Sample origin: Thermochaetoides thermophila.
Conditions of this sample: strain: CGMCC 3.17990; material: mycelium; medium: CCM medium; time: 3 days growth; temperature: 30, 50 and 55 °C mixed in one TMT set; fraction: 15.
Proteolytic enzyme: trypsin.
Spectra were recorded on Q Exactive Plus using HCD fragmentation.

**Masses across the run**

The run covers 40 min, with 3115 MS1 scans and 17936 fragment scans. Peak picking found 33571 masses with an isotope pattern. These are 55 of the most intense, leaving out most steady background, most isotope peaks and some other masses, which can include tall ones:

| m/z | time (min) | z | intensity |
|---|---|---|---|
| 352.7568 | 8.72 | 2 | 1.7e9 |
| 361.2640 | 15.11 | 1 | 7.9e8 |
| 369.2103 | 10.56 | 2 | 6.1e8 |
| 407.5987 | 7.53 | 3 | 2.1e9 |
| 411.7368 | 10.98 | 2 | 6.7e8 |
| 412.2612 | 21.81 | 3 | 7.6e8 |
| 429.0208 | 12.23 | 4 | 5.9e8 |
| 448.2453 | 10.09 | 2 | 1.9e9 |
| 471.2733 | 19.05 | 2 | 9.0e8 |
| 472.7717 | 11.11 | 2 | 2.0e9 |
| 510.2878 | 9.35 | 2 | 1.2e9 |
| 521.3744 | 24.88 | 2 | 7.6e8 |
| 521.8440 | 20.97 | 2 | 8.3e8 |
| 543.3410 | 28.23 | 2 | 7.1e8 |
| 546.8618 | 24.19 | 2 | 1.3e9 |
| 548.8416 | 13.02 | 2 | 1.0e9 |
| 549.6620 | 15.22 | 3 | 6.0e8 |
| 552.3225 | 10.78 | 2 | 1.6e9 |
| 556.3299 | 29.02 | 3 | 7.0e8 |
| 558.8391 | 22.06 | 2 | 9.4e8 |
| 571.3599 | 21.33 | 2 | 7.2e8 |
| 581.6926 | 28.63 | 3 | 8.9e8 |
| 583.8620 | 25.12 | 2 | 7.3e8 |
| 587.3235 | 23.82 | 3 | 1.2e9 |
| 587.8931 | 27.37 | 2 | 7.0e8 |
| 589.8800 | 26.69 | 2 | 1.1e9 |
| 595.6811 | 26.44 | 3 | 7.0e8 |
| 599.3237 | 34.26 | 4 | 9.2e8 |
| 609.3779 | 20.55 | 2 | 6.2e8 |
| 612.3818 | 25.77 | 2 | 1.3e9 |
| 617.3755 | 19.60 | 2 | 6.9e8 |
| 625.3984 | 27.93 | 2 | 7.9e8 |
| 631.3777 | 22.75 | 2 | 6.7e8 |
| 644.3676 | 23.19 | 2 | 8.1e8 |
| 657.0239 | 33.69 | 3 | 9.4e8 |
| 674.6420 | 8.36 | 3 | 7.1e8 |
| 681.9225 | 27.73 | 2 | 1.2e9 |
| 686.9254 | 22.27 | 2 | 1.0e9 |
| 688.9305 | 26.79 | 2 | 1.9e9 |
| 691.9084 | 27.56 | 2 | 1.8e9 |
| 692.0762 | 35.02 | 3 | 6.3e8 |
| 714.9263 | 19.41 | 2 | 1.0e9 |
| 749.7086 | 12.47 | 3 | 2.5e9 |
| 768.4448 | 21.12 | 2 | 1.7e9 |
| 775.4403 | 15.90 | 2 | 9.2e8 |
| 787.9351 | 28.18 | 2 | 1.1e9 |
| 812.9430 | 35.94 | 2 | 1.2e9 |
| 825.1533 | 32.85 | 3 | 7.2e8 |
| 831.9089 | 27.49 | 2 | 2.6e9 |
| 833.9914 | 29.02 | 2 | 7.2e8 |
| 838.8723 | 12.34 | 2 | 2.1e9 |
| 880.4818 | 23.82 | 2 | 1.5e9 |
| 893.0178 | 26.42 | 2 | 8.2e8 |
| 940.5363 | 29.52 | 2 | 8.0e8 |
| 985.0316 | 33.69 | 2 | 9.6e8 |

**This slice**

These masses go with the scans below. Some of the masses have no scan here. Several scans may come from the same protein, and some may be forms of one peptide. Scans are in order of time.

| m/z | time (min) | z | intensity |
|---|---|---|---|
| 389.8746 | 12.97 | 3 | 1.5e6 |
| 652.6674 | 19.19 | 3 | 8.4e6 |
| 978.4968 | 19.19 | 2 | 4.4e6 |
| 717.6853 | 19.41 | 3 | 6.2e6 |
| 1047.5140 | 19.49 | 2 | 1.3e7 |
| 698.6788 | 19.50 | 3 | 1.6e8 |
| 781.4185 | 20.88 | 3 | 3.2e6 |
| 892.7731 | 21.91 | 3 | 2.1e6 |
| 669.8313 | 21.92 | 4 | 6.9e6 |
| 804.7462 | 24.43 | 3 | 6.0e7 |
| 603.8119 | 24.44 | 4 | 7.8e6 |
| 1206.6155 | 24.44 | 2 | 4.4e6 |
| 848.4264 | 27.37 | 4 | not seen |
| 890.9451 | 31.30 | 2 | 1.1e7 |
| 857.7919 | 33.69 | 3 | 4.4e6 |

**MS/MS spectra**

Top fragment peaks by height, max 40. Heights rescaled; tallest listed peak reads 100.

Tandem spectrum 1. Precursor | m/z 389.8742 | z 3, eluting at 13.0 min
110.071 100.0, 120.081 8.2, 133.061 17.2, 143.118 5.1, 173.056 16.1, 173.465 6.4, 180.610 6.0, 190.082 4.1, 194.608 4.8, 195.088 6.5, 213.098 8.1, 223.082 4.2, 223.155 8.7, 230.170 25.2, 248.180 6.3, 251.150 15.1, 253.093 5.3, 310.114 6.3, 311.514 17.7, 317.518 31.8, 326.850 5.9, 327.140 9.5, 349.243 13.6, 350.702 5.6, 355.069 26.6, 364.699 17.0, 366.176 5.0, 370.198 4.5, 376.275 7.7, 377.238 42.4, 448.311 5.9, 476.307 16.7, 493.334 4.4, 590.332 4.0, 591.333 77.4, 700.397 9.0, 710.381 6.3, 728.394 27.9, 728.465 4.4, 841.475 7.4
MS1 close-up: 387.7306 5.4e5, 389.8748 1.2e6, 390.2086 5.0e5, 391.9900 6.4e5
Assignment: [TMT6plex]-FVDHLHGN (high)
Labelled peaks:
  110.071 immonium H
  120.081 immonium F
  133.061 y1
  173.056 y2-NH3
  190.082 y2
  195.088 int(HG)
  223.155 int(HL-CO)
  230.170 cleaved tag
  251.150 int(HL)
  253.093 int(DH)
  310.114 y3-NH3
  327.140 y3
  349.243 a1
  364.699 b4(2+)
  366.176 int(DHL)
  377.238 b1
  448.311 a2
  476.307 b2
  591.333 b3
  700.397 a4
  710.381 b4-H2O
  728.394 b4
  841.475 b5

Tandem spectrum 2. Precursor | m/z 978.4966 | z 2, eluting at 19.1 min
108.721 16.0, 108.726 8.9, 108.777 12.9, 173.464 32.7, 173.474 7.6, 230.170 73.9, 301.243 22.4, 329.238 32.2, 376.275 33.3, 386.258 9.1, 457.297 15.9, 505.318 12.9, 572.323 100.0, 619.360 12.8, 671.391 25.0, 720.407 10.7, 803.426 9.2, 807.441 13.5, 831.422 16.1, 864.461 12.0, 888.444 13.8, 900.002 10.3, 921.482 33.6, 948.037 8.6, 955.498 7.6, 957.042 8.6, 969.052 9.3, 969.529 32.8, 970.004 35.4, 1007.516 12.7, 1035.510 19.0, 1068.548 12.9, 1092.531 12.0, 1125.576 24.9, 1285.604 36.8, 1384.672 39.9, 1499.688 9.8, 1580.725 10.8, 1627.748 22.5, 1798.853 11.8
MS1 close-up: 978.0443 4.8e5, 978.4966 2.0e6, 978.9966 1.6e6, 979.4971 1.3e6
Assignment: [TMT6plex]-VGADVC[Carbamidomethyl]GFGGSTNEK[TMT6plex] (high)
Labelled peaks:
  230.170 cleaved tag
  301.243 a1
  329.238 b1
  376.275 y1
  386.258 b2
  457.297 b3
  505.318 y2
  572.323 b4
  619.360 y3
  671.391 b5
  720.407 y4
  803.426 a6
  807.441 y5
  831.422 b6
  864.461 y6
  888.444 b7
  921.482 y7
  1007.516 a8
  1035.510 b8
  1068.548 y8
  1092.531 b9
  1125.576 y9
  1285.604 y10
  1384.672 y11
  1499.688 y12
  1580.725 b14
  1627.748 y14

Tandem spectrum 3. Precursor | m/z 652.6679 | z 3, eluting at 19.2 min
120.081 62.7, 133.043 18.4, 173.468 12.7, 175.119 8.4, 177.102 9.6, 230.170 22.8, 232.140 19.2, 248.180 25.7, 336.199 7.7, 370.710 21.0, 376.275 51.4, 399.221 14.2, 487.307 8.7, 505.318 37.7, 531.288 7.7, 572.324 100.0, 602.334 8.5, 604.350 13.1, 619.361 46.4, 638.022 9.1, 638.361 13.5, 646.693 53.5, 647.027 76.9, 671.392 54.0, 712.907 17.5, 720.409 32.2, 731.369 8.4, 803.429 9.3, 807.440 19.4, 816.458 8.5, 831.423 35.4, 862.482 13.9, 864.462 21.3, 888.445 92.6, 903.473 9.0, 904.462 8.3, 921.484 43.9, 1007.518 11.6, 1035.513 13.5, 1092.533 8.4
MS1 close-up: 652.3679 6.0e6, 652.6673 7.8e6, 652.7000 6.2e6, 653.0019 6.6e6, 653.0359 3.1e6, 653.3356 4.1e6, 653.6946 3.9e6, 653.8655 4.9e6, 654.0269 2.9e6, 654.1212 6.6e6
The same neutral mass as scan 2, at another charge and at about the same time. Recurring here: scan 2's b9, y1, y2, y3, y4, y5, y6 and y7.
Assignment: [TMT6plex]-VGADVC[Carbamidomethyl]GFGGSTNEK[TMT6plex] (high)
Labelled peaks:
  120.081 immonium F
  133.043 immonium C(cam)
  230.170 cleaved tag
  376.275 y1
  487.307 y2-H2O
  505.318 y2
  572.324 b4
  602.334 y3-NH3
  619.361 y3
  671.392 b5
  720.409 y4
  803.429 a6
  807.440 y5
  831.423 b6
  864.462 y6
  888.445 b7
  903.473 y7-H2O
  904.462 y7-NH3
  921.484 y7
  1007.518 a8
  1035.513 b8
  1092.533 b9

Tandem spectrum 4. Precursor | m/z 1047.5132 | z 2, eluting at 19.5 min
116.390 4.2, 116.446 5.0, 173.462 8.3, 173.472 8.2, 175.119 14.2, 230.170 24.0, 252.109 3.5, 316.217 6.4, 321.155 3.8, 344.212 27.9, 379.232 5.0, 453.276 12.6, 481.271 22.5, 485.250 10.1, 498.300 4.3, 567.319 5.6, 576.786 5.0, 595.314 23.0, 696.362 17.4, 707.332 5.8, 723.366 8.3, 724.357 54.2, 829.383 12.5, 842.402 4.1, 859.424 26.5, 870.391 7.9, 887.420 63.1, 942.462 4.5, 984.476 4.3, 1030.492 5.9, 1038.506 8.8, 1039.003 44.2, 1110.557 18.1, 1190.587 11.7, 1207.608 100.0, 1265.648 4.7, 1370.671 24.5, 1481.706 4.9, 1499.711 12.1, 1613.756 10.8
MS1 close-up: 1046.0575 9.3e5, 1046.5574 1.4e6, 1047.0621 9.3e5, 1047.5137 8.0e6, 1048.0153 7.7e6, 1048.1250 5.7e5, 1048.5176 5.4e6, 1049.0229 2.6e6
Assignment: [TMT6plex]-NHNEYPPAISQEFYR (high)
Labelled peaks:
  175.119 y1
  230.170 cleaved tag
  252.109 int(HN)
  316.217 a1
  321.155 y2-NH3
  344.212 b1
  379.232 int(PPAI)
  453.276 a2
  481.271 b2
  485.250 y3
  567.319 a3
  576.786 b8(2+)
  595.314 b3
  696.362 a4
  707.332 b4-NH3
  724.357 b4
  829.383 y6
  859.424 a5
  870.391 b5-NH3
  887.420 b5
  942.462 y7
  984.476 b6
  1038.506 precursor-H2O(2+)
  1039.003 precursor-NH3(2+)
  1110.557 y9
  1190.587 y10-NH3
  1207.608 y10
  1265.648 b9
  1370.671 y11
  1481.706 y12-H2O
  1499.711 y12
  1613.756 y13

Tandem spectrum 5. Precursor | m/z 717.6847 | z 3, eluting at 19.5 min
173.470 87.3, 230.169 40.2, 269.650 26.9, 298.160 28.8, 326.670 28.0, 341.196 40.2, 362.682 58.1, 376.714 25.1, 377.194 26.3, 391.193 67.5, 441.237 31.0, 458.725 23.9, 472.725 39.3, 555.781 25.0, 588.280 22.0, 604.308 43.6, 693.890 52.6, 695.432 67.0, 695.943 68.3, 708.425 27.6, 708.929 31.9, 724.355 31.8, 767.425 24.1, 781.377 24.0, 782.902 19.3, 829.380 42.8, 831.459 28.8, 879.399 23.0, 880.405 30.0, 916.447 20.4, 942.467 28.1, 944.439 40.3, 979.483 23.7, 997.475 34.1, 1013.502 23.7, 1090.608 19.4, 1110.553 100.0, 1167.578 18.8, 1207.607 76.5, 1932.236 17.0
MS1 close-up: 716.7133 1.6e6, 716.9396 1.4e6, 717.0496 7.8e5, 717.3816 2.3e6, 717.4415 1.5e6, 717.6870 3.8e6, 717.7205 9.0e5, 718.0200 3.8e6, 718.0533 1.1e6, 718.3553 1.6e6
Compared with scan 4, the neutral mass is about 57.02 Da heavier. Shared peaks include that scan's y6, y7, y9 and y10. Shifted by that mass: scan 4's b4 to 781.377, b5 to 944.439.
Assignment: [TMT6plex]-NH[Carbamidomethyl]NEYPPAISQEFYR (medium)
Labelled peaks:
  230.169 cleaved tag
  269.650 b2(2+)
  326.670 b3(2+)
  391.193 b4(2+)
  472.725 b5(2+)
  555.781 y9(2+)
  604.308 y10(2+)
  781.377 b4
  829.380 y6
  916.447 a5
  942.467 y7
  944.439 b5
  1013.502 y8
  1110.553 y9
  1207.607 y10

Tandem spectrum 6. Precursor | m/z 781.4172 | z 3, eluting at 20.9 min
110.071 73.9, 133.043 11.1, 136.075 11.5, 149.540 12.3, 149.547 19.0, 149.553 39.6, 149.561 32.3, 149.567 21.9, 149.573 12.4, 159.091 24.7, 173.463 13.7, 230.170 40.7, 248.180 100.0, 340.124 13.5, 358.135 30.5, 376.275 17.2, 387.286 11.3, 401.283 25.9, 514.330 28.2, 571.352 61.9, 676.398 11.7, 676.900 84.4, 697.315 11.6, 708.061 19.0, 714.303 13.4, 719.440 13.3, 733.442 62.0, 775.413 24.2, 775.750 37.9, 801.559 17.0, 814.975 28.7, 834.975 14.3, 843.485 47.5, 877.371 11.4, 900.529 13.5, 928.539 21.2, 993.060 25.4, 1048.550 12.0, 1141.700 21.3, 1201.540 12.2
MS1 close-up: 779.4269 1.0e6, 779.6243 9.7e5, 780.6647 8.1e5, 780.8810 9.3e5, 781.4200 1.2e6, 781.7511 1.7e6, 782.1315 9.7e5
Assignment: [TMT6plex]-TK[TMT6plex]LPENPNLYGLGEHSD (high)
Labelled peaks:
  110.071 immonium H
  136.075 immonium Y
  230.170 cleaved tag
  340.124 y3-H2O
  358.135 y3
  401.283 b3(2+)
  514.330 b5(2+)
  571.352 b6(2+)
  676.900 b8(2+)
  714.303 y7
  733.442 b9(2+)
  775.413 precursor-H2O(3+)
  775.750 precursor-NH3(3+)
  801.559 b3
  814.975 b10(2+)
  834.975 b11-NH3(2+)
  843.485 b11(2+)
  877.371 y8
  928.539 b13(2+)
  993.060 b14(2+)
  1141.700 b6
  1201.540 y11

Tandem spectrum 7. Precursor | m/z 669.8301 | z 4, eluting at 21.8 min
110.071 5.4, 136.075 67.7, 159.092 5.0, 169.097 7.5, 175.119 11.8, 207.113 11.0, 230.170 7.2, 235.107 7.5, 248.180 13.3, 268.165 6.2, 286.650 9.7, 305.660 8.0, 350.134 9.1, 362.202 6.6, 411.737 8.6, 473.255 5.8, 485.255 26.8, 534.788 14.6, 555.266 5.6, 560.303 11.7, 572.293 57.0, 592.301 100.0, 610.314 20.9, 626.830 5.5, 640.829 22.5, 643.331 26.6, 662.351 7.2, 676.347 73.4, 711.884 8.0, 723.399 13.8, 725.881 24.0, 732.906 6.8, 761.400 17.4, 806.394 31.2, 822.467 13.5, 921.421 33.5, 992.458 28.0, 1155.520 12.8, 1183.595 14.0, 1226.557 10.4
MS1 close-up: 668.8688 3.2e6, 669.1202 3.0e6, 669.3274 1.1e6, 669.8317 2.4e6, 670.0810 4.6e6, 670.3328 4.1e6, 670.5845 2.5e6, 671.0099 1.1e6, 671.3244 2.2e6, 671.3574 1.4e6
Assignment: [TMT6plex]-QDHIVM[Oxidation]VDPAVAYADYAPYHR (high)
Labelled peaks:
  110.071 immonium H
  136.075 immonium Y
  169.097 int(PA)
  175.119 y1
  207.113 int(AY-CO)
  230.170 cleaved tag
  235.107 int(AY)
  268.165 int(PAV)
  286.650 y4(2+)
  305.660 b3(2+)
  350.134 int(YAD)
  362.202 b4(2+)
  411.737 b5(2+)
  473.255 b2
  485.255 b6(2+)
  534.788 b7(2+)
  555.266 y4-NH3
  572.293 y4
  592.301 b8(2+)
  610.314 b3
  640.829 b9(2+)
  643.331 y5
  676.347 b10(2+)
  723.399 b4
  725.881 b11(2+)
  761.400 b12(2+)
  806.394 y6
  822.467 b5
  921.421 y7
  992.458 y8
  1155.520 y9
  1183.595 b8
  1226.557 y10

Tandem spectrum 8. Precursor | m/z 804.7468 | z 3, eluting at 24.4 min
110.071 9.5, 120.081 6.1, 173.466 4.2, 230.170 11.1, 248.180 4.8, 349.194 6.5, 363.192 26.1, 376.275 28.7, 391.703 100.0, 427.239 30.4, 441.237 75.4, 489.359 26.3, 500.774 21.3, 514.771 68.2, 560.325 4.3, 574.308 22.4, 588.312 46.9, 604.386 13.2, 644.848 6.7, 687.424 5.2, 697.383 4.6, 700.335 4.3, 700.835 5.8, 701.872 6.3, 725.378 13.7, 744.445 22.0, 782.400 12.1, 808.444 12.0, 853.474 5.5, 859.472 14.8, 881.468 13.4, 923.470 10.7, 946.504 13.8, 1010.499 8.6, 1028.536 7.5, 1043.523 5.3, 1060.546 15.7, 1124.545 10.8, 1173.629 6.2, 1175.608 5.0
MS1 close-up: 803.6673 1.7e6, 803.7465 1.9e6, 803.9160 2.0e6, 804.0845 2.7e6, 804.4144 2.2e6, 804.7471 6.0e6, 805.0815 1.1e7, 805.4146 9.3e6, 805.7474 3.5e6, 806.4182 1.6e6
Assignment: [TMT6plex]-ETGAHGVFFLNSN[Deamidated]GM[Oxidation]DIK[TMT6plex] (high)
Labelled peaks:
  110.071 immonium H
  120.081 immonium F
  230.170 cleaved tag
  363.192 b5(2+)
  376.275 y1
  391.703 b6(2+)
  441.237 b7(2+)
  489.359 y2
  514.771 b8(2+)
  604.386 y3
  644.848 b10(2+)
  687.424 y4-CH4SO
  697.383 a5
  701.872 b11(2+)
  725.378 b5
  744.445 y5-CH4SO
  782.400 b6
  808.444 y5
  853.474 a7
  859.472 y6-CH4SO
  881.468 b7
  923.470 y6
  946.504 y7-CH4SO
  1010.499 y7
  1028.536 b8
  1060.546 y8-CH4SO
  1124.545 y8
  1173.629 y9-CH4SO
  1175.608 b9

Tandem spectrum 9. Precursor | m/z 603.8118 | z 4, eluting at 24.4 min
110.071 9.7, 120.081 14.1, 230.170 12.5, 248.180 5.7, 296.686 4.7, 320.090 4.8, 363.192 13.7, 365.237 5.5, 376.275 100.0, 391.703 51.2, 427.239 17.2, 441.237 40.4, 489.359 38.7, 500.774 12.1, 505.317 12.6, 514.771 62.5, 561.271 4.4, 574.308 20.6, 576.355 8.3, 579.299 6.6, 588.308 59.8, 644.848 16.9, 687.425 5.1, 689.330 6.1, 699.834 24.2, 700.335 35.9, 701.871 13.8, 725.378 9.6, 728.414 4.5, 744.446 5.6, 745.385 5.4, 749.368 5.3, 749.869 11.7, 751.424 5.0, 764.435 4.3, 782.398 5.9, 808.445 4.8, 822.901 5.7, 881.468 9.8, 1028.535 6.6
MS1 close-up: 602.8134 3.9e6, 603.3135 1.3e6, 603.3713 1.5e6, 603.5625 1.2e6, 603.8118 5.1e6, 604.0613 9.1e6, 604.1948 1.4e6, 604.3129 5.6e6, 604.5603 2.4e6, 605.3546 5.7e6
The same neutral mass as scan 8, at another charge and at about the same time. Recurring here: that scan's b7(2+), b8, b8(2+), b10(2+), b11(2+), y1, y2 and y5.
Assignment: [TMT6plex]-ETGAHGVFFLNSN[Deamidated]GM[Oxidation]DIK[TMT6plex] (fairly high)
Labelled peaks:
  110.071 immonium H
  120.081 immonium F
  230.170 cleaved tag
  320.090 int(N[Deamidated]GM[Oxidation])
  363.192 b5(2+)
  376.275 y1
  391.703 b6(2+)
  441.237 b7(2+)
  489.359 y2
  514.771 b8(2+)
  579.299 b9-H2O(2+)
  644.848 b10(2+)
  687.425 y4-CH4SO
  701.871 b11(2+)
  725.378 b5
  744.446 y5-CH4SO
  745.385 b12(2+)
  751.424 y4
  782.398 b6
  808.445 y5
  822.901 b14-NH3(2+)
  881.468 b7
  1028.535 b8

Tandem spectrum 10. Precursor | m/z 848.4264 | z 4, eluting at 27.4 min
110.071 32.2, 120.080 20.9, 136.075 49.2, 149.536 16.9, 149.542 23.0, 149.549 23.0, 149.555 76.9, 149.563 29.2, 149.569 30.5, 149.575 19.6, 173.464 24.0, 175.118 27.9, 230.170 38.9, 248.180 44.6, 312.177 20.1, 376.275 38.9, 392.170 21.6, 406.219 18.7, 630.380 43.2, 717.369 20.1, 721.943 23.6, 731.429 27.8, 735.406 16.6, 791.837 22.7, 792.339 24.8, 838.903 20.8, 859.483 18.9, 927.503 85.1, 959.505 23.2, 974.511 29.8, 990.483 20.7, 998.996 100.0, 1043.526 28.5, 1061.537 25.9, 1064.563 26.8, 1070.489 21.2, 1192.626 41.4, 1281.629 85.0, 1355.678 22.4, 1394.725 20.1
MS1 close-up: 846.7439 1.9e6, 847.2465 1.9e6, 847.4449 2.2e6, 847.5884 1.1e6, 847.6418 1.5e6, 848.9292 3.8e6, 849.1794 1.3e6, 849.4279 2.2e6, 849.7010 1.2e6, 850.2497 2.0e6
Assignment: [TMT6plex]-TLWTQDSYGIPTESNLYGAHPIYLEHR (high)
Labelled peaks:
  110.071 immonium H
  136.075 immonium Y
  175.118 y1
  230.170 cleaved tag
  312.177 y2
  630.380 b3
  717.369 y5
  731.429 b4
  859.483 b5
  927.503 y7
  974.511 b6
  990.483 y17-NH3(2+)
  998.996 y17(2+)
  1043.526 b7-H2O
  1061.537 b7
  1064.563 y8
  1192.626 y10
  1281.629 b9
  1355.678 y11
  1394.725 b10

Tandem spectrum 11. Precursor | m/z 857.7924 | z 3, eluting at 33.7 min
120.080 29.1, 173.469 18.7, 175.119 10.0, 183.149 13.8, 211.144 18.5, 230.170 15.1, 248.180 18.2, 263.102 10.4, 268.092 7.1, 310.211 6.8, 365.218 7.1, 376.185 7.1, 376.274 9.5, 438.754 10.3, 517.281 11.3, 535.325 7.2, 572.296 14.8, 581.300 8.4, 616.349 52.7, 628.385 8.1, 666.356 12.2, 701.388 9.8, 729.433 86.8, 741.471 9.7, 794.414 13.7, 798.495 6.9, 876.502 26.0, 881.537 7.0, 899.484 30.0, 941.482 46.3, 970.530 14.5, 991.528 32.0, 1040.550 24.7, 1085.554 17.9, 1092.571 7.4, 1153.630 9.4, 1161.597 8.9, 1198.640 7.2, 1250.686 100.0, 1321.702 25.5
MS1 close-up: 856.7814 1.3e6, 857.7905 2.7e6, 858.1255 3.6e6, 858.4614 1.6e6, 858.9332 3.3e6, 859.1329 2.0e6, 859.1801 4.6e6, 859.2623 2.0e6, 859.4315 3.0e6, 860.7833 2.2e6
Assignment: [TMT6plex]-TGEVLFDTSAAPLVFQSQYLR (high)
Labelled peaks:
  120.080 immonium F
  175.119 y1
  183.149 int(PL-CO)
  211.144 int(PL)
  230.170 cleaved tag
  263.102 int(FD)
  310.211 int(PLV)
  376.185 int(LFD)
  517.281 b3
  616.349 b4
  666.356 y5
  729.433 b5
  794.414 y6
  876.502 b6
  941.482 y7
  991.528 b7
  1040.550 y8
  1092.571 b8
  1153.630 y9
  1161.597 b9-H2O
  1250.686 y10

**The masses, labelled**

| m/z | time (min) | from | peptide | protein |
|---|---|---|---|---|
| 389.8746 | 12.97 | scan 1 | [TMT6plex]-FVDHLHGN | Probable alpha/beta-glucosidase agdC (G0SD45) |
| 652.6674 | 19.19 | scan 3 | [TMT6plex]-VGADVC[Carbamidomethyl]GFGGSTNEK[TMT6plex] | Probable alpha/beta-glucosidase agdC (G0SD45) |
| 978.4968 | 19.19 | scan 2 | [TMT6plex]-VGADVC[Carbamidomethyl]GFGGSTNEK[TMT6plex] | Probable alpha/beta-glucosidase agdC (G0SD45) |
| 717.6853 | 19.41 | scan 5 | [TMT6plex]-NH[Carbamidomethyl]NEYPPAISQEFYR (uncertain) | Probable alpha/beta-glucosidase agdC (G0SD45), if the peptide is right |
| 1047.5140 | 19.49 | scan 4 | [TMT6plex]-NHNEYPPAISQEFYR | Probable alpha/beta-glucosidase agdC (G0SD45) |
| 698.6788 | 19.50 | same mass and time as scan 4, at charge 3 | [TMT6plex]-NHNEYPPAISQEFYR | Probable alpha/beta-glucosidase agdC (G0SD45) |
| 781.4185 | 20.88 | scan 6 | [TMT6plex]-TK[TMT6plex]LPENPNLYGLGEHSD | Probable alpha/beta-glucosidase agdC (G0SD45) |
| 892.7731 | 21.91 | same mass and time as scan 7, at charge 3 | [TMT6plex]-QDHIVM[Oxidation]VDPAVAYADYAPYHR | Probable alpha/beta-glucosidase agdC (G0SD45) |
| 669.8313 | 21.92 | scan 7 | [TMT6plex]-QDHIVM[Oxidation]VDPAVAYADYAPYHR | Probable alpha/beta-glucosidase agdC (G0SD45) |
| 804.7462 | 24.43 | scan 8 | [TMT6plex]-ETGAHGVFFLNSN[Deamidated]GM[Oxidation]DIK[TMT6plex] | Probable alpha/beta-glucosidase agdC (G0SD45) |
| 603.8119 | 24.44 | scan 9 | [TMT6plex]-ETGAHGVFFLNSN[Deamidated]GM[Oxidation]DIK[TMT6plex] | Probable alpha/beta-glucosidase agdC (G0SD45) |
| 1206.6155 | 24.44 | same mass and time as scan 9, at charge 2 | [TMT6plex]-ETGAHGVFFLNSN[Deamidated]GM[Oxidation]DIK[TMT6plex] | Probable alpha/beta-glucosidase agdC (G0SD45) |
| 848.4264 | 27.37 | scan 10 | [TMT6plex]-TLWTQDSYGIPTESNLYGAHPIYLEHR | Probable alpha/beta-glucosidase agdC (G0SD45) |
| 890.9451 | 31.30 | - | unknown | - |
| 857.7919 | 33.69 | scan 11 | [TMT6plex]-TGEVLFDTSAAPLVFQSQYLR | Probable alpha/beta-glucosidase agdC (G0SD45) |

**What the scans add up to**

- Scans 1, 2, 3, 4, 6, 7, 8, 9, 10 and 11: 8 peptides of Probable alpha/beta-glucosidase agdC (CTHT_0050770, G0SD45, Chaetomium thermophilum). These scans cover residues 140-160, 163-179, 191-235, 346-353, 355-375, 647-661 and 678-692 of its 926 residues. Scan 5 may belong here too.